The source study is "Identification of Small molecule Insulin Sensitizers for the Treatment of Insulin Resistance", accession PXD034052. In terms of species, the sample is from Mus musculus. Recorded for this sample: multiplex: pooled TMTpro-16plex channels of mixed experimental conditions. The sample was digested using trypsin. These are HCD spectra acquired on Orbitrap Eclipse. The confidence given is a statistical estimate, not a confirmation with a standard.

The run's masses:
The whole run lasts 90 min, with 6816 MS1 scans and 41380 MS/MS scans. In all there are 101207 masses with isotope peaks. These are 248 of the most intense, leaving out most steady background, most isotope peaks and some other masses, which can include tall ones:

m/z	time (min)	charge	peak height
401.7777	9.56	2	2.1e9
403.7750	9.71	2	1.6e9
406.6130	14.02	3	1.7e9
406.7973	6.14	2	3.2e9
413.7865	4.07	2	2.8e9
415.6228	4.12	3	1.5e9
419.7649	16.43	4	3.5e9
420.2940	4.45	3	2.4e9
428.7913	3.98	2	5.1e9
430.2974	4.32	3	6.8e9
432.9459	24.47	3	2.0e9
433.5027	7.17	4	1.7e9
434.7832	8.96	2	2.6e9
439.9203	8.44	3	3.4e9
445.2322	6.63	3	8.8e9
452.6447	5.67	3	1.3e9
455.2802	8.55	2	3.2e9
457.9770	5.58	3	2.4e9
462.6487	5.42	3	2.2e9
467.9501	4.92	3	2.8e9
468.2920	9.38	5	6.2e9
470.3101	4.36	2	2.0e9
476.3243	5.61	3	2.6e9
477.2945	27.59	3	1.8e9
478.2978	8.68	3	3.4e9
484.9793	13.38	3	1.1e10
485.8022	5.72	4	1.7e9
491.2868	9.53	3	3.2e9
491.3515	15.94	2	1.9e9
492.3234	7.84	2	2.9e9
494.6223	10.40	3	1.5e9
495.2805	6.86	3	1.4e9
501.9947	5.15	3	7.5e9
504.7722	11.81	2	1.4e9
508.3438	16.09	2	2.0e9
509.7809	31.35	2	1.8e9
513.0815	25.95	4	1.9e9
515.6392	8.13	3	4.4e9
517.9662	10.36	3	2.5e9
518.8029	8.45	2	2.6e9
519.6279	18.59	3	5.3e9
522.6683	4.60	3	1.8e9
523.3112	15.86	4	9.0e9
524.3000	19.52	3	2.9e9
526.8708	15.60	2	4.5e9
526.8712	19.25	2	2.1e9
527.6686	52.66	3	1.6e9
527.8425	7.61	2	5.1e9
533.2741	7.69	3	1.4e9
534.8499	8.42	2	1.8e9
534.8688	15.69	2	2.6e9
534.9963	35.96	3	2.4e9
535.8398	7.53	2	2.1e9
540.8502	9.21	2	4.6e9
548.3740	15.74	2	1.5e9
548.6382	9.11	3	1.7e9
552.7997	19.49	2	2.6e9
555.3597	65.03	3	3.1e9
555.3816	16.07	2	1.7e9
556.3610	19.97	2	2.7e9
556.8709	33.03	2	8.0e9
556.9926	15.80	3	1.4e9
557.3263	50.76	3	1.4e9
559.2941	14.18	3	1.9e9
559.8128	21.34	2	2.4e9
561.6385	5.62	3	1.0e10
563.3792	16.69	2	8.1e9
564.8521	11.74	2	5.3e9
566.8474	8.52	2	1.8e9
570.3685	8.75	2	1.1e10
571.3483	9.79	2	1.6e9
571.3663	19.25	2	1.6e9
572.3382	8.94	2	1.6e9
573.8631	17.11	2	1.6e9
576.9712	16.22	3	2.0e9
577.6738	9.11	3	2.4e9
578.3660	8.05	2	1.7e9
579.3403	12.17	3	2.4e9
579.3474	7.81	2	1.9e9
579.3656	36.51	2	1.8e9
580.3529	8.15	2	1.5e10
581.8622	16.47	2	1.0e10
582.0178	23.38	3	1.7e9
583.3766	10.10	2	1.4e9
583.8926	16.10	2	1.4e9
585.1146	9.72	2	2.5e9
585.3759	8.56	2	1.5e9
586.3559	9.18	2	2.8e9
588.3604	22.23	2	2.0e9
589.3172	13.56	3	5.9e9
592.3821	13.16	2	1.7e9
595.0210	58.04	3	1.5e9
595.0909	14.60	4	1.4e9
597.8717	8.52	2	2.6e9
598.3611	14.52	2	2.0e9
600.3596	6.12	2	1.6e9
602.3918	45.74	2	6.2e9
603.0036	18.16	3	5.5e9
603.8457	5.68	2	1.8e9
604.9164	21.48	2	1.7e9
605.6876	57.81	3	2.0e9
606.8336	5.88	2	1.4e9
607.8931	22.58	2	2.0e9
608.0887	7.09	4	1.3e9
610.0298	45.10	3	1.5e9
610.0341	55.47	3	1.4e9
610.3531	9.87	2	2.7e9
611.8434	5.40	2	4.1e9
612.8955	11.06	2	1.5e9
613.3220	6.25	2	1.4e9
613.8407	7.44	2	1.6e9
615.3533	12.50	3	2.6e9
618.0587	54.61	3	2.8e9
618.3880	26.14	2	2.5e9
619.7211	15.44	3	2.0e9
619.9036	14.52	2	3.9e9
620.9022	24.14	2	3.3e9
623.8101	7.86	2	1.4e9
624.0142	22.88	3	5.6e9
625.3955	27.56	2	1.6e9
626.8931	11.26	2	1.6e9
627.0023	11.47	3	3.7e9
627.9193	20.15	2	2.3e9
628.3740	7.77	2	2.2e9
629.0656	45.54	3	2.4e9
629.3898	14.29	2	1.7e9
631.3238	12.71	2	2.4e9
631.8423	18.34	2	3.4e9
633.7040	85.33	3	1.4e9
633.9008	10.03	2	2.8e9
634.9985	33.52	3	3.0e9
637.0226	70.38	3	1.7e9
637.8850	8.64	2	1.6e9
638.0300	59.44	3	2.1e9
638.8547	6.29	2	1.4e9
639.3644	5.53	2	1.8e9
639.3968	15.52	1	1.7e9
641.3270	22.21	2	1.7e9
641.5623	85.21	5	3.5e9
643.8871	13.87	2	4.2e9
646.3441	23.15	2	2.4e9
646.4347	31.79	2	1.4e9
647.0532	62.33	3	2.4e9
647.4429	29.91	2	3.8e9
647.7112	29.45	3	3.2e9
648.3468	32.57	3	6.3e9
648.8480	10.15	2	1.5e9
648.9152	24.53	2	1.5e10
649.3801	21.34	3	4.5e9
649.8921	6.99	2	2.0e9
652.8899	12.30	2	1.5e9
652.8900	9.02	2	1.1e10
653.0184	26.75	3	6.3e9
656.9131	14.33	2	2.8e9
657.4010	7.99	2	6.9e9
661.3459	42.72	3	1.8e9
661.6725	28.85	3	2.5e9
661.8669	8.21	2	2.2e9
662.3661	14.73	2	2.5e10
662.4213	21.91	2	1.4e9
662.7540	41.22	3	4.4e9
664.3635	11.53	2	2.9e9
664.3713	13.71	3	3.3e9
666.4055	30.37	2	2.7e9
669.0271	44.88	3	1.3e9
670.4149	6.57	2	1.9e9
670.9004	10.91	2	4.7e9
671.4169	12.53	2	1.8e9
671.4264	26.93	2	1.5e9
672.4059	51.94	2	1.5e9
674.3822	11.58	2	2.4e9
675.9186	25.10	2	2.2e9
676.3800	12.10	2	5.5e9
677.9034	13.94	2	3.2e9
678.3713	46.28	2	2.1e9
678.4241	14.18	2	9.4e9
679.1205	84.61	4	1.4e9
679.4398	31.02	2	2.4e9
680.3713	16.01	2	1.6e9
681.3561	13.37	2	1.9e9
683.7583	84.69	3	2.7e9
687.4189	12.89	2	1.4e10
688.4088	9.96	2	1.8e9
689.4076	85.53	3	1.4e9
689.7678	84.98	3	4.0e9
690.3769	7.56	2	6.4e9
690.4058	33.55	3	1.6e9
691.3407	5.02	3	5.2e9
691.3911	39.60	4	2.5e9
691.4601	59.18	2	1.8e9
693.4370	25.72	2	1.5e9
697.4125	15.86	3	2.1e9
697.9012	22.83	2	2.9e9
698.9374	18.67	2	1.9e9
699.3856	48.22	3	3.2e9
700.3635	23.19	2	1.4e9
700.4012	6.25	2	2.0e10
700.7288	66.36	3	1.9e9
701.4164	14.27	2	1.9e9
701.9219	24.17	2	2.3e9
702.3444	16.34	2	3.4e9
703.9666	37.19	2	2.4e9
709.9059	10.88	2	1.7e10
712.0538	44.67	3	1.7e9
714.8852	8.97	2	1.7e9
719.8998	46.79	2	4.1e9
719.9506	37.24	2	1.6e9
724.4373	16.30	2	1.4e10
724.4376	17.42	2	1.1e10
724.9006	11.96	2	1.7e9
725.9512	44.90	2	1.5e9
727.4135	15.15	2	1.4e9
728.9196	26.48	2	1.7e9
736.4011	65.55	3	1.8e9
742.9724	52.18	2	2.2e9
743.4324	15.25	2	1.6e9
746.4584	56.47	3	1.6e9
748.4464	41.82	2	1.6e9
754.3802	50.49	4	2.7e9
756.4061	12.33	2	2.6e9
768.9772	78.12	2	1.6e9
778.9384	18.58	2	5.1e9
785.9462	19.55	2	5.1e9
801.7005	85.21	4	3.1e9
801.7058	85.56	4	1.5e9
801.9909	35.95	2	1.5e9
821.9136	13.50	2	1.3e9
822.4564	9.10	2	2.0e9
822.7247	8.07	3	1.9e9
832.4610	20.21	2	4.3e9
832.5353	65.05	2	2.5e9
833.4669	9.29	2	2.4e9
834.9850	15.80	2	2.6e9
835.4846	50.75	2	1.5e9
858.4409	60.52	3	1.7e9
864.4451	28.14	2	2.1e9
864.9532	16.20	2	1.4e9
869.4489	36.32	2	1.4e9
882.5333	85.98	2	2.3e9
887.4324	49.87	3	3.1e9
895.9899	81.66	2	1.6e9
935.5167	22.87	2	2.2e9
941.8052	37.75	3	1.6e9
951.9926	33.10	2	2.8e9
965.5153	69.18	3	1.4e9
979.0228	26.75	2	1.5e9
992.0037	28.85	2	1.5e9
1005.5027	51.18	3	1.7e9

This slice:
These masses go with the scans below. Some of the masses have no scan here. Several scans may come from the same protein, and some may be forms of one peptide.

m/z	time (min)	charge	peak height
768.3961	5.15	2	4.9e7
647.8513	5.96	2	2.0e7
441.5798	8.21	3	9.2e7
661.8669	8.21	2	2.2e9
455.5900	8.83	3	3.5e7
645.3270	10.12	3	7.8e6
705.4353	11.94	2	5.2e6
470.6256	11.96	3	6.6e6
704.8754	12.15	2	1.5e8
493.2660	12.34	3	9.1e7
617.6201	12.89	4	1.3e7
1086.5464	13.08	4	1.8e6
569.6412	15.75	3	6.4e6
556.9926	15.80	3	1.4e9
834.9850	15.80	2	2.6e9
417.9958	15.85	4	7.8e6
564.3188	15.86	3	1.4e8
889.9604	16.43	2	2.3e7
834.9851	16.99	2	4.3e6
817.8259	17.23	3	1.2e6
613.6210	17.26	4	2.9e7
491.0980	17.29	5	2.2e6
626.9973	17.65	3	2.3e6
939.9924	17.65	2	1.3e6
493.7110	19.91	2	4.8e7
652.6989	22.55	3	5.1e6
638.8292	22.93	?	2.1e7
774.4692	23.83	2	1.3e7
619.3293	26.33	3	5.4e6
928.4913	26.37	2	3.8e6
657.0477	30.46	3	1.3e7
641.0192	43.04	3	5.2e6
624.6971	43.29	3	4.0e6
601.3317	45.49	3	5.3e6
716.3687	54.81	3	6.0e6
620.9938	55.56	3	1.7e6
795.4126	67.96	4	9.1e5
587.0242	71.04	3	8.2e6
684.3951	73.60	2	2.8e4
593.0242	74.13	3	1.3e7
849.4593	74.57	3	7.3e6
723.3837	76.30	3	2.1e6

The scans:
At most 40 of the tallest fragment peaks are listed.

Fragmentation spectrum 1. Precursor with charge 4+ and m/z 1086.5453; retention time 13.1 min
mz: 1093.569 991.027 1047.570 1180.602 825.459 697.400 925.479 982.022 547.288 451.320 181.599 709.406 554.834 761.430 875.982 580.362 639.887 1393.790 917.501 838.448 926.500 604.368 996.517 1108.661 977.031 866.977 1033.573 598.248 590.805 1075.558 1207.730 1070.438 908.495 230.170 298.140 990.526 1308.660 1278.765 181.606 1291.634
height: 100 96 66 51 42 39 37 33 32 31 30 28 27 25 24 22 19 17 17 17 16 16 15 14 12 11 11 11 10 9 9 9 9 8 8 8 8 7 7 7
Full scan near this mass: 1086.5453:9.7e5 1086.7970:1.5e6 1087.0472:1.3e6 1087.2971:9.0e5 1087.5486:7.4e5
ID: [+304.2071]-GK[+304.2071]QADVADQQTTELPAENGETENQSPASEEEK[+304.2071] [secure]
Source protein: Non-histone chromosomal protein HMG-14 (Hmgn1, P18608)
Annotation:
mz,ion
298.140,internal-PAE
451.320,y1
547.288,y7 2+
554.834,b5 2+
580.362,y2
590.805,y8 2+
598.248,internal-PAENGE
604.368,b6 2+
639.887,b7 2+
697.400,b8 2+
709.406,y3
761.430,b9 2+
825.459,b10 2+
838.448,y4
866.977,b11-H2O 2+
875.982,b11 2+
917.501,b12-H2O 2+
925.479,y5
926.500,b12 2+
982.022,b13-H2O 2+
991.027,b13 2+
996.517,y6
1047.570,b14 2+
1075.558,y7-H2O
1093.569,y7
1108.661,b5
1180.602,y8
1207.730,b6
1278.765,b7
1291.634,y9-NH3
1308.660,y9
1393.790,b8

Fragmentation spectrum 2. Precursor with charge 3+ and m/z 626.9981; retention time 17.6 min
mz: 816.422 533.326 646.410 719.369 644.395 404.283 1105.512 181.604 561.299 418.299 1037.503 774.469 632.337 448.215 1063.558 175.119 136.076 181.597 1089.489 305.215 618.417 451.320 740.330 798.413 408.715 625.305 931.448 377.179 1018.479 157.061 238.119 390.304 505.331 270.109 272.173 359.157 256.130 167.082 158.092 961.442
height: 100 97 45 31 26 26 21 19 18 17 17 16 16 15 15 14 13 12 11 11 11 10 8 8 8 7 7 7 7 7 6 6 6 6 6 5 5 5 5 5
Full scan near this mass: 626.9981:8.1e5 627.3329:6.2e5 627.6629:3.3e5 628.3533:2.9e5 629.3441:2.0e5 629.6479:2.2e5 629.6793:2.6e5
ID: [+304.2071]-VEIQSSDPSALASDR [secure]
Source protein: DDB1- and CUL4-associated factor 4 (Dcaf4, A0A1Y7VNZ0)
Annotation:
mz,ion
158.092,y1-NH3
175.119,y1
238.119,internal-PSA-H2O
256.130,internal-PSA
305.215,intact tag
377.179,y3
404.283,b1
408.715,y8 2+
448.215,y4
505.331,a2
533.326,b2
561.299,y5
618.417,a3
632.337,y6
646.410,b3
719.369,y7
774.469,b4
798.413,y8-H2O
816.422,y8
931.448,y9
1018.479,y10
1063.558,b7
1105.512,y11

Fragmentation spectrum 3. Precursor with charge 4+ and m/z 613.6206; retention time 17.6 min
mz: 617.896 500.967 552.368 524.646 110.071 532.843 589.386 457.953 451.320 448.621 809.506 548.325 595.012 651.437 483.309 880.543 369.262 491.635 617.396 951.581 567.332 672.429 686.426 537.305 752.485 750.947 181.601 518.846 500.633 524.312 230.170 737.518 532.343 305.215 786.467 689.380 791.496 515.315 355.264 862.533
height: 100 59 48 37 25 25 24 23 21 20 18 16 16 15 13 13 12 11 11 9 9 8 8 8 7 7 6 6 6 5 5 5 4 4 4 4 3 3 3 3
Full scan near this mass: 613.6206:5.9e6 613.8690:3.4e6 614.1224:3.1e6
ID: [+304.2071]-K[+304.2071]PMVLGHEAAGTVTK[+304.2071] [secure]
Source protein: Sorbitol dehydrogenase (Sord, Q64442)
Annotation:
mz,ion
110.071,Imm-H
305.215,intact tag
369.262,b1 2+
451.320,y1
457.953,b7 3+
483.309,b3 2+
500.967,b8 3+
524.646,b9 3+
532.843,b4 2+
548.325,b10 3+
552.368,y2
567.332,b11 3+
589.386,b5 2+
617.896,b6 2+
651.437,y3
686.426,b7 2+
737.518,b1
750.947,b8 2+
752.485,y4
786.467,b9 2+
791.496,y5-H2O
809.506,y5
862.533,y6-H2O
880.543,y6
951.581,y7

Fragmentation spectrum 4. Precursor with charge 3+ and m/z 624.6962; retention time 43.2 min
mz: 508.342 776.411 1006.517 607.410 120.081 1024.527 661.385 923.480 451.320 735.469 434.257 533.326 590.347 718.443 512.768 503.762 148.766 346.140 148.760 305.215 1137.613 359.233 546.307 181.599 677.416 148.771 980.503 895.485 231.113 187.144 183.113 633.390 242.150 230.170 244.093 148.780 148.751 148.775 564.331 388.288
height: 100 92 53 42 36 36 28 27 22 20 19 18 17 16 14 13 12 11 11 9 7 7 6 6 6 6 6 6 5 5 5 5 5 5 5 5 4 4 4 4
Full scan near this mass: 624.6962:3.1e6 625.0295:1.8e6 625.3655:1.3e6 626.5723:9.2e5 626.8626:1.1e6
ID: [+304.2071]-EVGADFTIQVGK[+304.2071] [secure]
Source protein: Sorbitol dehydrogenase (Sord, Q64442)
Annotation:
mz,ion
120.081,Imm-F
242.150,internal-IQ
244.093,internal-GAD
305.215,intact tag
434.257,b1
451.320,y1
508.342,y2
533.326,b2
590.347,b3
607.410,y3
633.390,a4
661.385,b4
718.443,y4-NH3
735.469,y4
776.411,b5
895.485,a6
923.480,b6
1006.517,b7-H2O
1024.527,b7
1137.613,b8

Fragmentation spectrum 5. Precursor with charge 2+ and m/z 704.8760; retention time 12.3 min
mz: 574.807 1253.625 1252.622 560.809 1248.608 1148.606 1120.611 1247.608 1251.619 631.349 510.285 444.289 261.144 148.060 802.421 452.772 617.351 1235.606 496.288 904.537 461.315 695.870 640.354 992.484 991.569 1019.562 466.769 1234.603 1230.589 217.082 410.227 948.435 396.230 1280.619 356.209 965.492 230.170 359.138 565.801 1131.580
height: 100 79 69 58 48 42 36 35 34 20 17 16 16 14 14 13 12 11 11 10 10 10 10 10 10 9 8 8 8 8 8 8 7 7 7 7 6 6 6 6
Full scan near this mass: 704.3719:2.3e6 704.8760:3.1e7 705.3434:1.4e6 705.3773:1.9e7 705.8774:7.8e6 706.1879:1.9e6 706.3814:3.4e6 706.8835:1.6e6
ID: [+304.2071]-RPC[+57.0215]TLSELE [secure]
Source protein: Prolyl 4-hydroxylase subunit alpha-1 (P4ha1, Q60715)
Annotation:
mz,ion
148.060,y1
261.144,y2
359.138,internal-PC[+57.0215]T
410.227,b4 2+
461.315,b1
466.769,b5 2+
510.285,b6 2+
565.801,b7-H2O 2+
574.807,b7 2+
631.349,b8 2+
695.870,precursor-H2O 2+
802.421,b4-NH3
948.435,y8
991.569,a6
1019.562,b6
1120.611,a7
1131.580,b7-NH3
1148.606,b7

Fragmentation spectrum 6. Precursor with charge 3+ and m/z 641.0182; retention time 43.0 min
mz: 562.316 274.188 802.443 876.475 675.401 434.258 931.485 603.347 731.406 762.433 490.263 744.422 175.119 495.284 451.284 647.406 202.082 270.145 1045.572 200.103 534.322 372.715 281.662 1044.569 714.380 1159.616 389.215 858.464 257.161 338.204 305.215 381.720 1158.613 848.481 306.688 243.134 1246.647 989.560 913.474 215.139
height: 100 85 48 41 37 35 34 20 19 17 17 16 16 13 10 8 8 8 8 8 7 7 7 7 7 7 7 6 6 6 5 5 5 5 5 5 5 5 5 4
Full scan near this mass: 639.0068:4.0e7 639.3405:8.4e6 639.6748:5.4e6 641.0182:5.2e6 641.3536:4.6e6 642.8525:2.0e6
ID: [+304.2071]-EQSLNVSQDLNTIR [uncertain]; alternatively [+304.2071]-EQLSNVSQDLNTIR [outside chance]
The peaks leave doubt about the order of one residue pair.
Source protein: Nesprin-2 (Syne2, Q6ZWQ0), if the peptide is right
Annotation (best match):
mz,ion
175.119,y1
215.139,internal-TI
305.215,intact tag
434.258,b1
534.322,a2
562.316,b2
714.380,y6-NH3
731.406,y6
744.422,b4-H2O
762.433,b4
848.481,a5
858.464,b5-H2O
876.475,b5
1044.569,b7-H2O
1045.572,y9
1159.616,y10

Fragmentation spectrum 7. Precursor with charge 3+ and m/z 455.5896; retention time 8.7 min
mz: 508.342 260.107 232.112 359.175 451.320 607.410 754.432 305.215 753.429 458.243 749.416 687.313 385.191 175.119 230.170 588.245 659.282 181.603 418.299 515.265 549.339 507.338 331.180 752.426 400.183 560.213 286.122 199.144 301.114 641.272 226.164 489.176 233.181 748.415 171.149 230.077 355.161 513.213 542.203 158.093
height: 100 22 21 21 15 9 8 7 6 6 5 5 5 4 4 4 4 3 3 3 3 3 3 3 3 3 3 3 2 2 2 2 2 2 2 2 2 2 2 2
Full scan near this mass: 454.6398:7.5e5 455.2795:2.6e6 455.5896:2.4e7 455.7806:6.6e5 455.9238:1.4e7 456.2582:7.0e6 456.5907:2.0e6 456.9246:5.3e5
ID: C[+57.0215]VVVGDGAVGK[+304.2071] [secure]
Source protein: Cell division control protein 42 homolog (Cdc42, P60766) (or a close relative)
Annotation:
mz,ion
171.149,internal-VV-CO
199.144,internal-VV
226.164,y1 2+
230.077,internal-GDG
232.112,a2
260.107,b2
301.114,internal-GDGA
305.215,intact tag
331.180,a3
359.175,b3
451.320,y1
458.243,b4
508.342,y2
515.265,b5
607.410,y3
687.313,b7

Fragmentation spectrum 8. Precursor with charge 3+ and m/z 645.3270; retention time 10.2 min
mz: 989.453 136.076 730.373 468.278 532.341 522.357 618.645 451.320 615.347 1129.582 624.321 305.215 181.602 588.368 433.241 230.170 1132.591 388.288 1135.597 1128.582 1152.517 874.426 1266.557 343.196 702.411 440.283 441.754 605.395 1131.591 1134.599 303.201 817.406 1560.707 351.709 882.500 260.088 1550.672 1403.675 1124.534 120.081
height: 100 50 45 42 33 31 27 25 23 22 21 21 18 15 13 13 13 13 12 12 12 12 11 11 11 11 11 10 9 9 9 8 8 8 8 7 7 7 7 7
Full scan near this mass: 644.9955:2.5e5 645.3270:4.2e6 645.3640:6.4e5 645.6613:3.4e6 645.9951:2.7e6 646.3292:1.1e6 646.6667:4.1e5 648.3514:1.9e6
ID: [+304.2071]-EENDSGTGGMEAK[+304.2071] selected as M+1 [uncertain]
Source protein: Nesprin-2 (Syne2, Q6ZWQ0), if the peptide is right
Annotation:
mz,ion
305.215,intact tag
451.320,y1
522.357,y2

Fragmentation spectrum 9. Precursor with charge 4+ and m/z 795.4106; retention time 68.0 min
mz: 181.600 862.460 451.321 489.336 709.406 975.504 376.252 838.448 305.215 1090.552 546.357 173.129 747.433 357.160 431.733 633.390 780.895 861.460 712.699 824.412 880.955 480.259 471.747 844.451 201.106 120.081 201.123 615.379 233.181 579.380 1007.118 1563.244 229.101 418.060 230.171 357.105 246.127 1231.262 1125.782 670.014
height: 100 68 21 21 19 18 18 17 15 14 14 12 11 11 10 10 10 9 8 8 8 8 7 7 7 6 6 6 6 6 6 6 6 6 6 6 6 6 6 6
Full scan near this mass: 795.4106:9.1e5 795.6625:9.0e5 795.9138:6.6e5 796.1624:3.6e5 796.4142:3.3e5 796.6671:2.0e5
ID: [+304.2071]-ALGSNDPMQSILSSLEQQHEEEK[+304.2071] [secure]
Source protein: Kinesin family member 13B (Kif13b, A0A286YCV9)
Annotation:
mz,ion
173.129,internal-SI-CO
201.106,internal-PM-CO
201.123,internal-SI
229.101,internal-PM
305.215,intact tag
357.160,internal-PMQ
376.252,b1
451.321,y1
489.336,b2
546.357,b3
615.379,b4-H2O
633.390,b4
709.406,y3
747.433,b5
780.895,y10 2+
824.412,y11 2+
838.448,y4
844.451,b6-H2O
862.460,b6
880.955,y12 2+
975.504,y5
1090.552,b8

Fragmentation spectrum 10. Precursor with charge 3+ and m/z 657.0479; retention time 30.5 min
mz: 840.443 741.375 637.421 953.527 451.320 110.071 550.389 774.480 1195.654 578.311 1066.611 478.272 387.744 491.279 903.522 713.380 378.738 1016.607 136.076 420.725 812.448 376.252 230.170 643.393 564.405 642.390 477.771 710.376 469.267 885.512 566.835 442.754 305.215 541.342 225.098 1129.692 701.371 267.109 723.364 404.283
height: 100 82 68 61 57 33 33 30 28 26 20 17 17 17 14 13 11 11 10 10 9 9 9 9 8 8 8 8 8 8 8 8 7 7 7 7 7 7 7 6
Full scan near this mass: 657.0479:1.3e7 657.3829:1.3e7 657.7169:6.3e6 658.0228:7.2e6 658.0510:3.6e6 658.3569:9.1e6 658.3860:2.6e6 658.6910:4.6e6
ID: [+304.2071]-ADSYVLLEHSVK[+304.2071] [secure]
Source protein: Anaphase-promoting complex subunit 5 (Anapc5, Q8BTZ4)
Annotation:
mz,ion
110.071,Imm-H
136.076,Imm-Y
225.098,internal-HS
267.109,internal-EH
305.215,intact tag
376.252,b1
378.738,y4-H2O 2+
387.744,y4 2+
451.320,y1
491.279,b2
550.389,y2
578.311,b3
637.421,y3
701.371,b10-H2O 2+
710.376,b10 2+
713.380,a4
723.364,b4-H2O
741.375,b4
774.480,y4
812.448,a5
840.443,b5
885.512,y5-H2O
903.522,y5
953.527,b6
1016.607,y6
1066.611,b7
1129.692,y7
1195.654,b8

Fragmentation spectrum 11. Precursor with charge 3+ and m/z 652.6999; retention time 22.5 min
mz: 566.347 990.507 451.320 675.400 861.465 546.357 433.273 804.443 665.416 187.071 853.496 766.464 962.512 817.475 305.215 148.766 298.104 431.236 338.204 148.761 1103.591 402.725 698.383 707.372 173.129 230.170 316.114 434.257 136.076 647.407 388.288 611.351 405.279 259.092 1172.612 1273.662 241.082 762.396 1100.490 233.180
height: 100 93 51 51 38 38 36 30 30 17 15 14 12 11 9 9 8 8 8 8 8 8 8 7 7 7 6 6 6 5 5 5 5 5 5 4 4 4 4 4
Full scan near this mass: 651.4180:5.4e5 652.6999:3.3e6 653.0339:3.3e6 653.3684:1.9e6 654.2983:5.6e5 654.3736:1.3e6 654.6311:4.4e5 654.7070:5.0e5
ID: [+304.2071]-QLEEGELSTVDK[+304.2071] [secure]
Source protein: Prolyl 4-hydroxylase subunit alpha-1 (P4ha1, Q60715)
Annotation:
mz,ion
187.071,internal-EG
241.082,internal-EE-H2O
259.092,internal-EE
298.104,internal-EEG-H2O
305.215,intact tag
316.114,internal-EEG
405.279,a1
433.273,b1
451.320,y1
546.357,b2
566.347,y2
647.407,a3
665.416,y3
675.400,b3
766.464,y4
804.443,b4
853.496,y5
861.465,b5
962.512,a6
990.507,b6
1103.591,b7
1172.612,b8-H2O
1273.662,b9-H2O

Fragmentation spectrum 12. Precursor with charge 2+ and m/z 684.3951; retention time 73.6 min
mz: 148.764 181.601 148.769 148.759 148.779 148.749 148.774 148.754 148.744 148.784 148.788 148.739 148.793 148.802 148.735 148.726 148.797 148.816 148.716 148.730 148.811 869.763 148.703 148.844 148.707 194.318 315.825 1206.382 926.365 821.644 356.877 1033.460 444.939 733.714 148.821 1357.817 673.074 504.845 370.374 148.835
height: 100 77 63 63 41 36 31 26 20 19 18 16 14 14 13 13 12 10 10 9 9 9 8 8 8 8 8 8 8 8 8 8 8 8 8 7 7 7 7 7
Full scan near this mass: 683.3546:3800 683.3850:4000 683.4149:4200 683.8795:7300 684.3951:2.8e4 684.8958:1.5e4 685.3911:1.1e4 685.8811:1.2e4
ID: unknown

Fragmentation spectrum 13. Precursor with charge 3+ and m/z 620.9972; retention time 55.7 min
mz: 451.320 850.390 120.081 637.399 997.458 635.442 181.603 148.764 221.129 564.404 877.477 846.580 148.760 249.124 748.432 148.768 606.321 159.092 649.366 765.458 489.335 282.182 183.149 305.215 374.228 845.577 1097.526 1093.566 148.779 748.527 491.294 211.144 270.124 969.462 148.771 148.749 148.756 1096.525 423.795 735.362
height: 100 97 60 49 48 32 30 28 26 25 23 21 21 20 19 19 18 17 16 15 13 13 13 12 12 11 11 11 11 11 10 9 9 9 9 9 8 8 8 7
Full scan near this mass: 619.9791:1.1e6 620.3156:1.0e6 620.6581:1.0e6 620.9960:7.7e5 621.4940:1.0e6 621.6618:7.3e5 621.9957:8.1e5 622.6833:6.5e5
ID: [+304.2071]-WDEDFVQWK[+304.2071] [secure]
Source protein: StAR-related lipid transfer protein 13 (Stard13, Q923Q2)
Annotation:
mz,ion
120.081,Imm-F
159.092,Imm-W
305.215,intact tag
451.320,y1
491.294,b1
606.321,b2
637.399,y2
735.362,b3
748.432,y3-NH3
765.458,y3
850.390,b4
969.462,a5
997.458,b5
1096.525,b6

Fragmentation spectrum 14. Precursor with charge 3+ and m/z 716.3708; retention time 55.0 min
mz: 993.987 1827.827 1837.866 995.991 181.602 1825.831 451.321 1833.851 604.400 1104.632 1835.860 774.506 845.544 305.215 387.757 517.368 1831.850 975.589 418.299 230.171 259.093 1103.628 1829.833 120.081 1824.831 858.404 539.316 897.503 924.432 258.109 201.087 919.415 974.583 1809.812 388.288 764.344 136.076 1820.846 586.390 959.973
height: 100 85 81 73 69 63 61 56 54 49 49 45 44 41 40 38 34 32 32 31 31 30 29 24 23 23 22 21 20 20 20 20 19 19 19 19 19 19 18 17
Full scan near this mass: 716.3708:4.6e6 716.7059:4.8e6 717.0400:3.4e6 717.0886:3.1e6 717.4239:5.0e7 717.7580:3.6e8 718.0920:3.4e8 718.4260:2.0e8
ID: no reliable match

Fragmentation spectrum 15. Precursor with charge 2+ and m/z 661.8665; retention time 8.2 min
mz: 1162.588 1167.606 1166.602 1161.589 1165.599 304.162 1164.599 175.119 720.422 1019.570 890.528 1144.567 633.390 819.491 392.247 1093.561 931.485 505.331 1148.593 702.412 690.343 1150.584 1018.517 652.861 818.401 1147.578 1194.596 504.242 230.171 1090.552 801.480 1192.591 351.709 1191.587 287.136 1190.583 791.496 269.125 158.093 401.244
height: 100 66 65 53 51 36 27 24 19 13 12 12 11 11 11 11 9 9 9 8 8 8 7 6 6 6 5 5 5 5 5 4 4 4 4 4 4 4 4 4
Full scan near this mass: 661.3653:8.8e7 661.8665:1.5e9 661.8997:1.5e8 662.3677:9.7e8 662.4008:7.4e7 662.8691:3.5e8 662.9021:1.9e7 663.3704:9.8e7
ID: [+304.2071]-SLQSVAEER [secure]
Source protein: Large ribosomal subunit protein eL15 (Rpl15, Q9CZM2)
Annotation:
mz,ion
158.093,y1-NH3
175.119,y1
287.136,y2-NH3
304.162,y2
392.247,b1
504.242,y4
505.331,b2
633.390,b3
652.861,precursor-H2O 2+
690.343,y6
702.412,b4-H2O
720.422,b4
791.496,a5
801.480,b5-H2O
818.401,y7
819.491,b5
890.528,b6
931.485,y8
1019.570,b7

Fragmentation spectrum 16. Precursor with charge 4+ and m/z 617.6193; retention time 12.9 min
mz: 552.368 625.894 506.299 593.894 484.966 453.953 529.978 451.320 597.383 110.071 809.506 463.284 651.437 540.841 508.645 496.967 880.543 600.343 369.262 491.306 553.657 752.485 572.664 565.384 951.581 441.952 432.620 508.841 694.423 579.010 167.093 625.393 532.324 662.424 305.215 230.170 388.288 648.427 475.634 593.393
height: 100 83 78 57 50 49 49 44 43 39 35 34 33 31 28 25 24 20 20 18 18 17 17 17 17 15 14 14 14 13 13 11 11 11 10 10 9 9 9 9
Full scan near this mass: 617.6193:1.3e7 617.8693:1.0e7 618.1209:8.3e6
Relative to scan 3, this peptide measures about 15.99 Da heavier. Shared peaks include scan 3's b1 2+, y1, y2, y3, y4, y5, y6 and y7. Moved by the same mass, divided by the ion's charge: that scan's b3 2+ to 491.306, b4 2+ to 540.841, b5 2+ to 597.383, b6 2+ to 625.894, b7 2+ to 694.423.
ID: [+304.2071]-K[+304.2071]PM[+15.9949]VLGHEAAGTVTK[+304.2071] [secure]
Source protein: Sorbitol dehydrogenase (Sord, Q64442)
Annotation:
mz,ion
110.071,Imm-H
305.215,intact tag
369.262,b1 2+
451.320,y1
463.284,b7 3+
491.306,b3 2+
506.299,b8 3+
529.978,b9 3+
532.324,b4-NH3 2+
540.841,b4 2+
552.368,y2
553.657,b10 3+
572.664,b11 3+
597.383,b5 2+
600.343,y9-H2O 2+
625.894,b6 2+
651.437,y3
694.423,b7 2+
752.485,y4
809.506,y5
880.543,y6
951.581,y7

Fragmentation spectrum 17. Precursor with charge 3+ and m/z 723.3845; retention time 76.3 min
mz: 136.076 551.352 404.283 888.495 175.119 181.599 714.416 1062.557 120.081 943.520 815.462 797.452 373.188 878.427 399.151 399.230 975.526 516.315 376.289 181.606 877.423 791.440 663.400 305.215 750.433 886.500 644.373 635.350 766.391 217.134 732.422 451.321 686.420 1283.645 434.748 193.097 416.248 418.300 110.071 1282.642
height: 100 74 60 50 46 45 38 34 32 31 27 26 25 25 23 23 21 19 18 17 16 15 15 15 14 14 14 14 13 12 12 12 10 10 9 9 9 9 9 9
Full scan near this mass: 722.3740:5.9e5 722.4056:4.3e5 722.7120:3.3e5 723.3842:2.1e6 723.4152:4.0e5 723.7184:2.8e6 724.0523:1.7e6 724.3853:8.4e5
ID: [+304.2071]-VFYTAGYSSPFQLLDR [secure]
Source protein: Heme-binding protein 2 (Hebp2, Q9WU63)
Annotation:
mz,ion
120.081,Imm-F
136.076,Imm-Y
175.119,y1
305.215,intact tag
373.188,internal-PFQ
376.289,a1
404.283,b1
516.315,y4
551.352,b2
644.373,y5
686.420,a3
714.416,b3
791.440,y6
797.452,b4-H2O
815.462,b4
886.500,b5
888.495,y7
943.520,b6
975.526,y8
1062.557,y9
1282.642,y11
1283.645,y11 M+1

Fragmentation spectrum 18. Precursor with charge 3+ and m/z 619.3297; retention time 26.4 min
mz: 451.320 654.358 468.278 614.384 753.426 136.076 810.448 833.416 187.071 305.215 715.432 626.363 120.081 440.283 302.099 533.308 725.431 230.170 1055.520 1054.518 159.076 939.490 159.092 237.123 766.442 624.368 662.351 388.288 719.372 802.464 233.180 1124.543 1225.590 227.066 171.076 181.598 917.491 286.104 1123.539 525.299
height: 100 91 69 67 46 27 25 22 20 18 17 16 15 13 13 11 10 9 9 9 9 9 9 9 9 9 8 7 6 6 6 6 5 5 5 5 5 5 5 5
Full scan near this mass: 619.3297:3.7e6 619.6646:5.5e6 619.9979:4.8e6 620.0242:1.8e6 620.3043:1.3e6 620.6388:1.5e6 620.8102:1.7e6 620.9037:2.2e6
ID: [+304.2071]-YWVGEDSTYK[+304.2071] [secure]
Source protein: Large ribosomal subunit protein eL15 (Rpl15, Q9CZM2)
Annotation:
mz,ion
136.076,Imm-Y
159.076,internal-GE-CO
159.092,Imm-W
187.071,internal-GE
302.099,internal-GED
305.215,intact tag
440.283,a1
451.320,y1
468.278,b1
614.384,y2
626.363,a2
654.358,b2
715.432,y3
725.431,a3
753.426,b3
802.464,y4
810.448,b4
917.491,y5
939.490,b5
1054.518,b6
1055.520,b6 M+1
1123.539,b7-H2O
1124.543,b7-H2O M+1

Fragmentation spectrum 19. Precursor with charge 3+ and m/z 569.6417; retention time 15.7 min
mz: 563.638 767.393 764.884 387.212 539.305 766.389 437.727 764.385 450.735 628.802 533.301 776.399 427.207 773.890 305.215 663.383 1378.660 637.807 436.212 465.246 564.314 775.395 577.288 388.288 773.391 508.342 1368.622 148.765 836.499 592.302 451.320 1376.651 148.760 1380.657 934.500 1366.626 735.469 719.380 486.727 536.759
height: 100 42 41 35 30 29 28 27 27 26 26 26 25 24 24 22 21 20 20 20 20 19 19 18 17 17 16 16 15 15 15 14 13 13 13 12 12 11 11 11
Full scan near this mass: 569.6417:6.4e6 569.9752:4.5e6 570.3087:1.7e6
ID: [+304.2071]-C[+57.0215]VVVGDGAVGK[+304.2071] plus a calcium ion in place of two protons (+37.947 Da), site not determined [probable]
Source protein: Cell division control protein 42 homolog (Cdc42, P60766) (or a close relative)
Annotation:
mz,ion
305.215,intact tag
436.212,y6-NH3 2+
451.320,y1
465.246,b1
508.342,y2
563.638,precursor-H2O 3+
564.314,b2
663.383,b3
735.469,y5

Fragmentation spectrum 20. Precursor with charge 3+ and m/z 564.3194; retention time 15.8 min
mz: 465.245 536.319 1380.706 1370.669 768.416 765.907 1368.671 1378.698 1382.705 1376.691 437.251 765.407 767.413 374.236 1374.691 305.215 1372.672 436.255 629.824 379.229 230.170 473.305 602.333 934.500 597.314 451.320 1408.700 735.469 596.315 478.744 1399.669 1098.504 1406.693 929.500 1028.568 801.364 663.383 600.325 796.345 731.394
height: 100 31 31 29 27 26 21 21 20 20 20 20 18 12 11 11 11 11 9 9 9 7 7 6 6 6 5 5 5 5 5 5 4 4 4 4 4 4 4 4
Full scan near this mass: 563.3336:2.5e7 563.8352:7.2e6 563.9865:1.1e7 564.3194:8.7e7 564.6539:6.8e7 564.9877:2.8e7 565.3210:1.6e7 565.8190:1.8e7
Against scan 19, the neutral mass is about 15.97 Da lighter. Recurring here: that scan's b1, b3, y1 and y5.
ID: [+304.2071]-C[+57.0215]VVVGDGAVGK[+304.2071], carrying a sodium ion in place of a proton (+21.982 Da) at an undetermined site [probable]
Source protein: Cell division control protein 42 homolog (Cdc42, P60766) (or a close relative)
Annotation:
mz,ion
305.215,intact tag
437.251,a1
451.320,y1
465.245,b1
536.319,a2
663.383,b3
735.469,y5
929.500,y7
1028.568,y8

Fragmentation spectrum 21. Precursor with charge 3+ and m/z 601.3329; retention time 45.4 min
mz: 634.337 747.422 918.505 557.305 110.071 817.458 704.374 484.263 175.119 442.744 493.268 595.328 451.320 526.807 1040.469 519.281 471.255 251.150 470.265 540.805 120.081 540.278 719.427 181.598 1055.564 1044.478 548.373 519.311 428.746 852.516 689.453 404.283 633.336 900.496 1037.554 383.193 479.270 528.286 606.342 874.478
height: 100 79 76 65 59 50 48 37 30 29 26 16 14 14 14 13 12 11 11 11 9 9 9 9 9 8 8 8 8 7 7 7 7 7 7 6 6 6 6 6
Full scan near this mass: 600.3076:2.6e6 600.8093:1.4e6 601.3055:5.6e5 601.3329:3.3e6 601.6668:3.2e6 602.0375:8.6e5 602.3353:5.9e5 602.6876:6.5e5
ID: [+304.2071]-VDDLHTLFPVADR [secure]
Source protein: StAR-related lipid transfer protein 13 (Stard13, Q923Q2)
Annotation:
mz,ion
110.071,Imm-H
120.081,Imm-F
175.119,y1
251.150,internal-LH
383.193,internal-PVAD
404.283,b1
442.744,b5 2+
484.263,b6-H2O 2+
493.268,b6 2+
519.281,y9-H2O 2+
519.311,b2
528.286,y9 2+
540.278,y5-NH3
540.805,b7-H2O 2+
557.305,y5
595.328,precursor-H2O 3+
606.342,a3
633.336,y11-H2O 2+
634.337,b3
704.374,y6
719.427,a4
747.422,b4
817.458,y7
900.496,y8-H2O
918.505,y8
1037.554,y9-H2O
1055.564,y9

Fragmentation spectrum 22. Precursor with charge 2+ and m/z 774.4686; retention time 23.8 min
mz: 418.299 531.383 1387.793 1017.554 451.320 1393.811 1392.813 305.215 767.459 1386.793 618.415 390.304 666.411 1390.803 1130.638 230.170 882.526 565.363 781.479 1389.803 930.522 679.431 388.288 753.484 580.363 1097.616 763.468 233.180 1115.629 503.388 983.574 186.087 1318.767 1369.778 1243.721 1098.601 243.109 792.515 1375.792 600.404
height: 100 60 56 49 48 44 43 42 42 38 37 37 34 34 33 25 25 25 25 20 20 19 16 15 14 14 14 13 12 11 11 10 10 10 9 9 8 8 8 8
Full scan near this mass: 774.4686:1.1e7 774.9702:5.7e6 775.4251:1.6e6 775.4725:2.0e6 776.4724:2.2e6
ID: [+304.2071]-LISYTTNK[+304.2071] [secure]
Source protein: Cell division control protein 42 homolog (Cdc42, P60766)
Annotation:
mz,ion
305.215,intact tag
390.304,a1
418.299,b1
451.320,y1
503.388,a2
531.383,b2
565.363,y2
600.404,b3-H2O
618.415,b3
666.411,y3
753.484,a4
763.468,b4-H2O
767.459,y4
781.479,b4
882.526,b5
930.522,y5
983.574,b6
1017.554,y6
1097.616,b7
1130.638,y7

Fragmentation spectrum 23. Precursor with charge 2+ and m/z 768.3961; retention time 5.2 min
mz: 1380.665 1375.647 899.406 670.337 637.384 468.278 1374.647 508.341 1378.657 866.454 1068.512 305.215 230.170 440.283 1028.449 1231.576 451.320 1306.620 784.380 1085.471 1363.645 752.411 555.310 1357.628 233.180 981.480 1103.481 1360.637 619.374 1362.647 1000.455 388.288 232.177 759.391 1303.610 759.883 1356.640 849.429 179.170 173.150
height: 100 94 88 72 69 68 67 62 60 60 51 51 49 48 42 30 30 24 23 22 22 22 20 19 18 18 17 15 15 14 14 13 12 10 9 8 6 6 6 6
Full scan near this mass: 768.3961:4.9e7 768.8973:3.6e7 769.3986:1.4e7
ID: [+304.2071]-YSDNDEGK[+304.2071] [secure]
Source protein: Lamina-associated polypeptide 2, isoforms alpha/zeta (Tmpo, Q61033)
Annotation:
mz,ion
305.215,intact tag
440.283,a1
451.320,y1
468.278,b1
508.341,y2
555.310,b2
619.374,y3-H2O
637.384,y3
670.337,b3
752.411,y4
759.391,precursor-H2O 2+
759.883,precursor-NH3 2+
784.380,b4
849.429,y5-NH3
866.454,y5
899.406,b5
981.480,y6
1000.455,a6
1028.449,b6
1068.512,y7
1085.471,b7

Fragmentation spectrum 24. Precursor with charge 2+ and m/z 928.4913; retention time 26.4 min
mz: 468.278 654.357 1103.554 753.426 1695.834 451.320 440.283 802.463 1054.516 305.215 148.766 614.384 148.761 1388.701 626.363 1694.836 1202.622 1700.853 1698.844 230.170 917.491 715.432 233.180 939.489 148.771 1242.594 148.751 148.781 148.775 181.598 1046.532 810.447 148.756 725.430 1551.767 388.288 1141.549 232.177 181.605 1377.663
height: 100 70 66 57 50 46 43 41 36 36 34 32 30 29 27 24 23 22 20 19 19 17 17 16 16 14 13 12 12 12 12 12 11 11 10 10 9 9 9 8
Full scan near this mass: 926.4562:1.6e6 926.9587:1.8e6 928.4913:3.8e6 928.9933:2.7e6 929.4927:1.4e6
The same neutral mass as scan 18, at another charge and at about the same time. The peaks in common include that scan's b4, b5, b6, y1, y2, y3, y4 and y5.
ID: [+304.2071]-YWVGEDSTYK[+304.2071] [secure]
Source protein: Large ribosomal subunit protein eL15 (Rpl15, Q9CZM2)
Annotation:
mz,ion
305.215,intact tag
440.283,a1
451.320,y1
468.278,b1
614.384,y2
626.363,a2
654.357,b2
715.432,y3
725.430,a3
753.426,b3
802.463,y4
810.447,b4
917.491,y5
939.489,b5
1046.532,y6
1054.516,b6
1103.554,y7
1141.549,b7
1202.622,y8
1242.594,b8
1388.701,y9

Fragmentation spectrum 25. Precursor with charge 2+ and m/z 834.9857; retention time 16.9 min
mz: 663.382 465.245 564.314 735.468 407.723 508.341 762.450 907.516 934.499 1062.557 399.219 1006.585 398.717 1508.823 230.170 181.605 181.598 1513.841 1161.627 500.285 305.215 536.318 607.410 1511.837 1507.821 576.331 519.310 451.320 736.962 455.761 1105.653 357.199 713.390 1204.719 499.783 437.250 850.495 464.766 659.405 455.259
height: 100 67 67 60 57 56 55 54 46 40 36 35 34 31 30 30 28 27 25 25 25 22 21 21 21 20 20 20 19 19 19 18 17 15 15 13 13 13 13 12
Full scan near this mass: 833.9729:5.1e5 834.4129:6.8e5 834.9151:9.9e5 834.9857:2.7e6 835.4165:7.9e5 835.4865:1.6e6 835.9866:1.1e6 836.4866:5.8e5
Relative to scan 7, the neutral mass is about 304.21 Da heavier. The peaks in common include that scan's y1, y2 and y3. Shifted by that mass: that scan's b2 to 564.314, b3 to 663.382, b4 to 762.450.
ID: [+304.2071]-C[+57.0215]VVVGDGAVGK[+304.2071] [secure]
Source protein: Cell division control protein 42 homolog (Cdc42, P60766) (or a close relative)
Annotation:
mz,ion
305.215,intact tag
437.250,a1
451.320,y1
465.245,b1
508.341,y2
536.318,a2
564.314,b2
607.410,y3
663.382,b3
735.468,y5
762.450,b4
850.495,y6
907.516,y7
934.499,b6
1006.585,y8
1062.557,b8
1105.653,y9
1161.627,b9
1204.719,y10

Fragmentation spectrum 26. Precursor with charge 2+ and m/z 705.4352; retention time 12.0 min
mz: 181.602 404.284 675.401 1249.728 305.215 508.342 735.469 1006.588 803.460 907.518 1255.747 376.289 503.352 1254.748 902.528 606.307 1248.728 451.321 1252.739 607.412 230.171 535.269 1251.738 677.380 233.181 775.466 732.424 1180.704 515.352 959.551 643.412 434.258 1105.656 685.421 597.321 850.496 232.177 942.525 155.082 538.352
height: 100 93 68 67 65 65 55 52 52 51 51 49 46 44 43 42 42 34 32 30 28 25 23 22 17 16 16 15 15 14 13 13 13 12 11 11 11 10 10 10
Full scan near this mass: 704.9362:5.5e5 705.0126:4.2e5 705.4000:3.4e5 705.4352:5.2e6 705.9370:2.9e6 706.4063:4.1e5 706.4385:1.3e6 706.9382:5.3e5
Compared with scan 7, this peptide measures about 45.11 Da heavier. The peaks in common include that scan's y1, y2 and y3. Shifted by that mass: scan 7's b3 to 404.284 (b1 here), b4 to 503.352 (b2 here), b7 to 732.424 (b5 here).
ID: [+304.2071]-VVGDGAVGK[+304.2071] [secure]
Source protein: Cell division control protein 42 homolog (Cdc42, P60766) (or a close relative)
Annotation:
mz,ion
305.215,intact tag
376.289,a1
404.284,b1
451.321,y1
503.352,b2
508.342,y2
607.412,y3
675.401,b4
732.424,b5
735.469,y5
775.466,a6
803.460,b6
850.496,y6
902.528,b7
907.518,y7
959.551,b8
1006.588,y8

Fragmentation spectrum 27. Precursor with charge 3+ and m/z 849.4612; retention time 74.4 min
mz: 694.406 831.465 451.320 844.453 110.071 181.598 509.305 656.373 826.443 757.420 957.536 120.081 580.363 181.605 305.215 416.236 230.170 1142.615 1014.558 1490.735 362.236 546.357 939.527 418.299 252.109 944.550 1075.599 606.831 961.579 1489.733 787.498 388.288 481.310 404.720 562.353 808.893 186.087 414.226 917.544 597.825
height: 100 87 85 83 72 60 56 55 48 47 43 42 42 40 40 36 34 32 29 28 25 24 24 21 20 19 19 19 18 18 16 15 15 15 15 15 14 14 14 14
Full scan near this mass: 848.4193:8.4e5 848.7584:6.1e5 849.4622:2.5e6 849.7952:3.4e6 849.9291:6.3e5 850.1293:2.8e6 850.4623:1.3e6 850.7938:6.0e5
ID: [+304.2071]-GFFTSIGQMTDLIHNEK[+304.2071] [secure]
Source protein: Prolyl 4-hydroxylase subunit alpha-1 (P4ha1, Q60715)
Annotation:
mz,ion
110.071,Imm-H
120.081,Imm-F
186.087,internal-GQ
252.109,internal-HN
305.215,intact tag
362.236,b1
416.236,y4 2+
451.320,y1
481.310,a2
509.305,b2
562.353,y2-H2O
580.363,y2
656.373,b3
694.406,y3
757.420,b4
826.443,b5-H2O
831.465,y4
844.453,b5
939.527,b6-H2O
944.550,y5
957.536,b6
1014.558,b7
1142.615,b8
1489.733,b11
1490.735,b11 M+1

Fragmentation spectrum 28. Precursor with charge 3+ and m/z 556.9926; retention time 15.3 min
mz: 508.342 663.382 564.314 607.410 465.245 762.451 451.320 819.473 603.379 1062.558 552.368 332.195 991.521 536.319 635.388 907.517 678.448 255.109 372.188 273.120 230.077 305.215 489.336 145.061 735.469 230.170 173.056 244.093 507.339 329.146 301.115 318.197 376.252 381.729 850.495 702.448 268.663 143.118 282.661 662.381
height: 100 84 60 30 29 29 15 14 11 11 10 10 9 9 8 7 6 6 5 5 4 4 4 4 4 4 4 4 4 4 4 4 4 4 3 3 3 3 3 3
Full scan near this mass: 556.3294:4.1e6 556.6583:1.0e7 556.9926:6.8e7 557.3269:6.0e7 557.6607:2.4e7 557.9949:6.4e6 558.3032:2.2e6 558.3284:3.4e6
The same neutral mass as scan 25, in a different charge state, but 2 min earlier. Shared peaks include scan 25's b4, b8, y1, y2, y3, y5, y6 and y7.
ID: [+304.2071]-C[+57.0215]VVVGDGAVGK[+304.2071] [secure]
Source protein: Cell division control protein 42 homolog (Cdc42, P60766) (or a close relative)
Annotation:
mz,ion
145.061,internal-GD-CO
173.056,internal-GD
230.077,internal-GDG
244.093,internal-DGA
301.115,internal-GDGA
305.215,intact tag
329.146,internal-VGDG
451.320,y1
465.245,b1
508.342,y2
536.319,a2
564.314,b2
607.410,y3
635.388,a3
663.382,b3
678.448,y4
735.469,y5
762.451,b4
819.473,b5
850.495,y6
907.517,y7
991.521,b7
1062.558,b8

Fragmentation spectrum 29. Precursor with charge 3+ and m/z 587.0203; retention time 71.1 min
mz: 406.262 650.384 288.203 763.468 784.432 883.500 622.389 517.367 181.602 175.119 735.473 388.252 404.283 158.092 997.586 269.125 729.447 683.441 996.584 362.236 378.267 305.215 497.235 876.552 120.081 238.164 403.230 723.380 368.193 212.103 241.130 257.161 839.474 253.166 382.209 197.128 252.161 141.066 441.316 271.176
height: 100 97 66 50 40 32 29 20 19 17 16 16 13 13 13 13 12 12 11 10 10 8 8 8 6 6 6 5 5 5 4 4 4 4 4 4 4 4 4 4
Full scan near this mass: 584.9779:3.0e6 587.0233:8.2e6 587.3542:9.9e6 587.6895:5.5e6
ID: [+304.2071]-TPFLLVGT[-18.0106]QIDLR [favoured]; alternatively [+304.2071]-TPFLLVGTQID[-18.0106]LR [outside chance]
The site of the modification is ambiguous.
Source protein: Cell division control protein 42 homolog (Cdc42, P60766)
Annotation (best match):
mz,ion
120.081,Imm-F
141.066,internal-GT[-18.0106]
158.092,y1-NH3
175.119,y1
212.103,internal-T[-18.0106]Q
269.125,internal-GT[-18.0106]Q
271.176,y2-NH3
288.203,y2
305.215,intact tag
368.193,internal-VGT[-18.0106]Q
378.267,a1
382.209,internal-GT[-18.0106]QI
403.230,y3
406.262,b1
622.389,a3
650.384,b3
735.473,a4
763.468,b4
784.432,y7
876.552,b5
883.500,y8
996.584,y9
997.586,y9 M+1

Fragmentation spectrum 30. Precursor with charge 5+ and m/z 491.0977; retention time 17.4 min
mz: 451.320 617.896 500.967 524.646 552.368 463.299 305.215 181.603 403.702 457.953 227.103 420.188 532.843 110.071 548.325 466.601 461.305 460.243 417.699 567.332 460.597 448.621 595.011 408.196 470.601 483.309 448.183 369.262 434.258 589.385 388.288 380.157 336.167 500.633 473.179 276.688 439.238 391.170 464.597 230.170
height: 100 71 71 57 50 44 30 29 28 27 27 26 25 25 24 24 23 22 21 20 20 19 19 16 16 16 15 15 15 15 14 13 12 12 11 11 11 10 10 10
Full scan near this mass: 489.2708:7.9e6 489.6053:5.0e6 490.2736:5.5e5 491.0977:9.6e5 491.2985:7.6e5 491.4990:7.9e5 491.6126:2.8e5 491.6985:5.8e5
Same neutral mass as scan 3, in a different charge state and at about the same time. The peaks in common include scan 3's b6 2+, b7 3+, b8 3+, b9 3+, b10 3+, b11 3+, y1 and y2.
ID: [+304.2071]-K[+304.2071]PMVLGHEAAGTVTK[+304.2071] [secure]
Source protein: Sorbitol dehydrogenase (Sord, Q64442)
Annotation:
mz,ion
110.071,Imm-H
276.688,y2 2+
305.215,intact tag
369.262,b1 2+
451.320,y1
457.953,b7 3+
483.309,b3 2+
500.967,b8 3+
524.646,b9 3+
532.843,b4 2+
548.325,b10 3+
552.368,y2
567.332,b11 3+
589.385,b5 2+
617.896,b6 2+

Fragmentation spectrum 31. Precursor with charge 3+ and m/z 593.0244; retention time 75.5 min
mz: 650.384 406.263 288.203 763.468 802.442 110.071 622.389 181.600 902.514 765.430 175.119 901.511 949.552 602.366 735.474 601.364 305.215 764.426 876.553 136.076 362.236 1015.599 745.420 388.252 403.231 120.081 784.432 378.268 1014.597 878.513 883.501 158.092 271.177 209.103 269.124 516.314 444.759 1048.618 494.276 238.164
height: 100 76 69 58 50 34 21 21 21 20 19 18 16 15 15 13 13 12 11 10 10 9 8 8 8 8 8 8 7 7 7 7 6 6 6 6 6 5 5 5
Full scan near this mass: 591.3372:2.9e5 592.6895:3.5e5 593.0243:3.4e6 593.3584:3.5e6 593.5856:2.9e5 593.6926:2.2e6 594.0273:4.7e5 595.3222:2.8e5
ID: [+304.2071]-TPFLLVGTQIDLR [secure]
Source protein: Cell division control protein 42 homolog (Cdc42, P60766)
Annotation:
mz,ion
120.081,Imm-F
158.092,y1-NH3
175.119,y1
271.177,y2-NH3
288.203,y2
305.215,intact tag
378.268,a1
403.231,y3
406.263,b1
516.314,y4
622.389,a3
650.384,b3
735.474,a4
745.420,y6
763.468,b4
784.432,y7-H2O
802.442,y7
876.553,b5
883.501,y8-H2O
901.511,y8
1014.597,y9
1015.599,y9 M+1

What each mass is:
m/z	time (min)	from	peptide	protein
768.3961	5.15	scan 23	[+304.2071]-YSDNDEGK[+304.2071]	Tmpo
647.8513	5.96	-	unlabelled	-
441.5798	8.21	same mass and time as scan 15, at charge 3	[+304.2071]-SLQSVAEER	Rpl15
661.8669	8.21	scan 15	[+304.2071]-SLQSVAEER	Rpl15
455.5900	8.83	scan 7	C[+57.0215]VVVGDGAVGK[+304.2071]	Cdc42 (or a close relative)
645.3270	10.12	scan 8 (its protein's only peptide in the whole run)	[+304.2071]-EENDSGTGGMEAK[+304.2071] selected as M+1 (only a guess)	Syne2, if the peptide is right (rests on one peptide)
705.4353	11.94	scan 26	[+304.2071]-VVGDGAVGK[+304.2071]	Cdc42 (or a close relative)
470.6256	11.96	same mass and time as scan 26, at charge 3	[+304.2071]-VVGDGAVGK[+304.2071]	Cdc42 (or a close relative)
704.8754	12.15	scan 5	[+304.2071]-RPC[+57.0215]TLSELE	P4ha1
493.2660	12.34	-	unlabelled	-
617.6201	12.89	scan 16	[+304.2071]-K[+304.2071]PM[+15.9949]VLGHEAAGTVTK[+304.2071]	Sord
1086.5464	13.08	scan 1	[+304.2071]-GK[+304.2071]QADVADQQTTELPAENGETENQSPASEEEK[+304.2071]	Hmgn1
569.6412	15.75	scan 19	[+304.2071]-C[+57.0215]VVVGDGAVGK[+304.2071] and a calcium ion in place of two protons (+37.947 Da), position not fixed by the fragments	Cdc42 (or a close relative)
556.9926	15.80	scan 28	[+304.2071]-C[+57.0215]VVVGDGAVGK[+304.2071]	Cdc42 (or a close relative)
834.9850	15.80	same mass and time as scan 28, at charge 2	[+304.2071]-C[+57.0215]VVVGDGAVGK[+304.2071]	Cdc42 (or a close relative)
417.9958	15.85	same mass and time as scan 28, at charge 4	[+304.2071]-C[+57.0215]VVVGDGAVGK[+304.2071]	Cdc42 (or a close relative)
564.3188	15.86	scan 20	[+304.2071]-C[+57.0215]VVVGDGAVGK[+304.2071] plus a sodium ion in place of a proton (+21.982 Da), site not determined	Cdc42 (or a close relative)
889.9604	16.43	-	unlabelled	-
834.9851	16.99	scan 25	[+304.2071]-C[+57.0215]VVVGDGAVGK[+304.2071]	Cdc42 (or a close relative)
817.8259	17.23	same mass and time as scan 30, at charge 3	[+304.2071]-K[+304.2071]PMVLGHEAAGTVTK[+304.2071]	Sord
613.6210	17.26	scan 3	[+304.2071]-K[+304.2071]PMVLGHEAAGTVTK[+304.2071]	Sord
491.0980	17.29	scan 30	[+304.2071]-K[+304.2071]PMVLGHEAAGTVTK[+304.2071]	Sord
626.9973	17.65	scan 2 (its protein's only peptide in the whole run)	[+304.2071]-VEIQSSDPSALASDR	Dcaf4 (rests on one peptide)
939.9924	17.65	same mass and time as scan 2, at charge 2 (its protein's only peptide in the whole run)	[+304.2071]-VEIQSSDPSALASDR	Dcaf4 (rests on one peptide)
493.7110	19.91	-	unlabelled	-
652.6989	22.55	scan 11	[+304.2071]-QLEEGELSTVDK[+304.2071]	P4ha1
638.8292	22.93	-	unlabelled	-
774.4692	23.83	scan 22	[+304.2071]-LISYTTNK[+304.2071]	Cdc42
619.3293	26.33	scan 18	[+304.2071]-YWVGEDSTYK[+304.2071]	Rpl15
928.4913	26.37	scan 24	[+304.2071]-YWVGEDSTYK[+304.2071]	Rpl15
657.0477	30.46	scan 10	[+304.2071]-ADSYVLLEHSVK[+304.2071]	Anapc5
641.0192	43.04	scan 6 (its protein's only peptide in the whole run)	[+304.2071]-EQSLNVSQDLNTIR (uncertain)	Syne2, if the peptide is right (rests on one peptide)
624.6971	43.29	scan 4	[+304.2071]-EVGADFTIQVGK[+304.2071]	Sord
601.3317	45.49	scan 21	[+304.2071]-VDDLHTLFPVADR	Stard13
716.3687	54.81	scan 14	unlabelled	-
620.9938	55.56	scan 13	[+304.2071]-WDEDFVQWK[+304.2071]	Stard13
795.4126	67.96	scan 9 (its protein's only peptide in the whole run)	[+304.2071]-ALGSNDPMQSILSSLEQQHEEEK[+304.2071]	Kif13b (rests on one peptide)
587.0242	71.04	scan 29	[+304.2071]-TPFLLVGT[-18.0106]QIDLR (site uncertain)	Cdc42
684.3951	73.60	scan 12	unlabelled	-
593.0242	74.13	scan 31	[+304.2071]-TPFLLVGTQIDLR	Cdc42
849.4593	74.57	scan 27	[+304.2071]-GFFTSIGQMTDLIHNEK[+304.2071]	P4ha1
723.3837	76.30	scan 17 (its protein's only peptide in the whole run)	[+304.2071]-VFYTAGYSSPFQLLDR	Hebp2 (rests on one peptide)

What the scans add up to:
- Scans 3, 4, 16 and 30: 2 peptides of Sorbitol dehydrogenase (Sord, Q64442). These scans cover residues 64-78 and 215-226 of its 357 residues.
- Scans 5, 11 and 27: 3 peptides of Prolyl 4-hydroxylase subunit alpha-1 (P4ha1, Q60715). These scans cover residues 20-36, 193-204 and 526-534 of its 534 residues.
- Scans 7, 19, 20, 22, 25, 26, 28, 29 and 31: 4 peptides of Cell division control protein 42 homolog (Cdc42, P60766). These scans cover residues 6-16, 20-27 and 108-120 of its 191 residues. 2 of the peptides could also come from a close relative.
- Scans 13 and 21: 2 peptides of StAR-related lipid transfer protein 13 (Stard13, Q923Q2). These scans cover residues 156-168 and 977-985 of its 1113 residues.
- Scans 15, 18 and 24: 2 peptides of Large ribosomal subunit protein eL15 (Rpl15, Q9CZM2). These scans cover residues 97-105 and 119-128 of its 204 residues.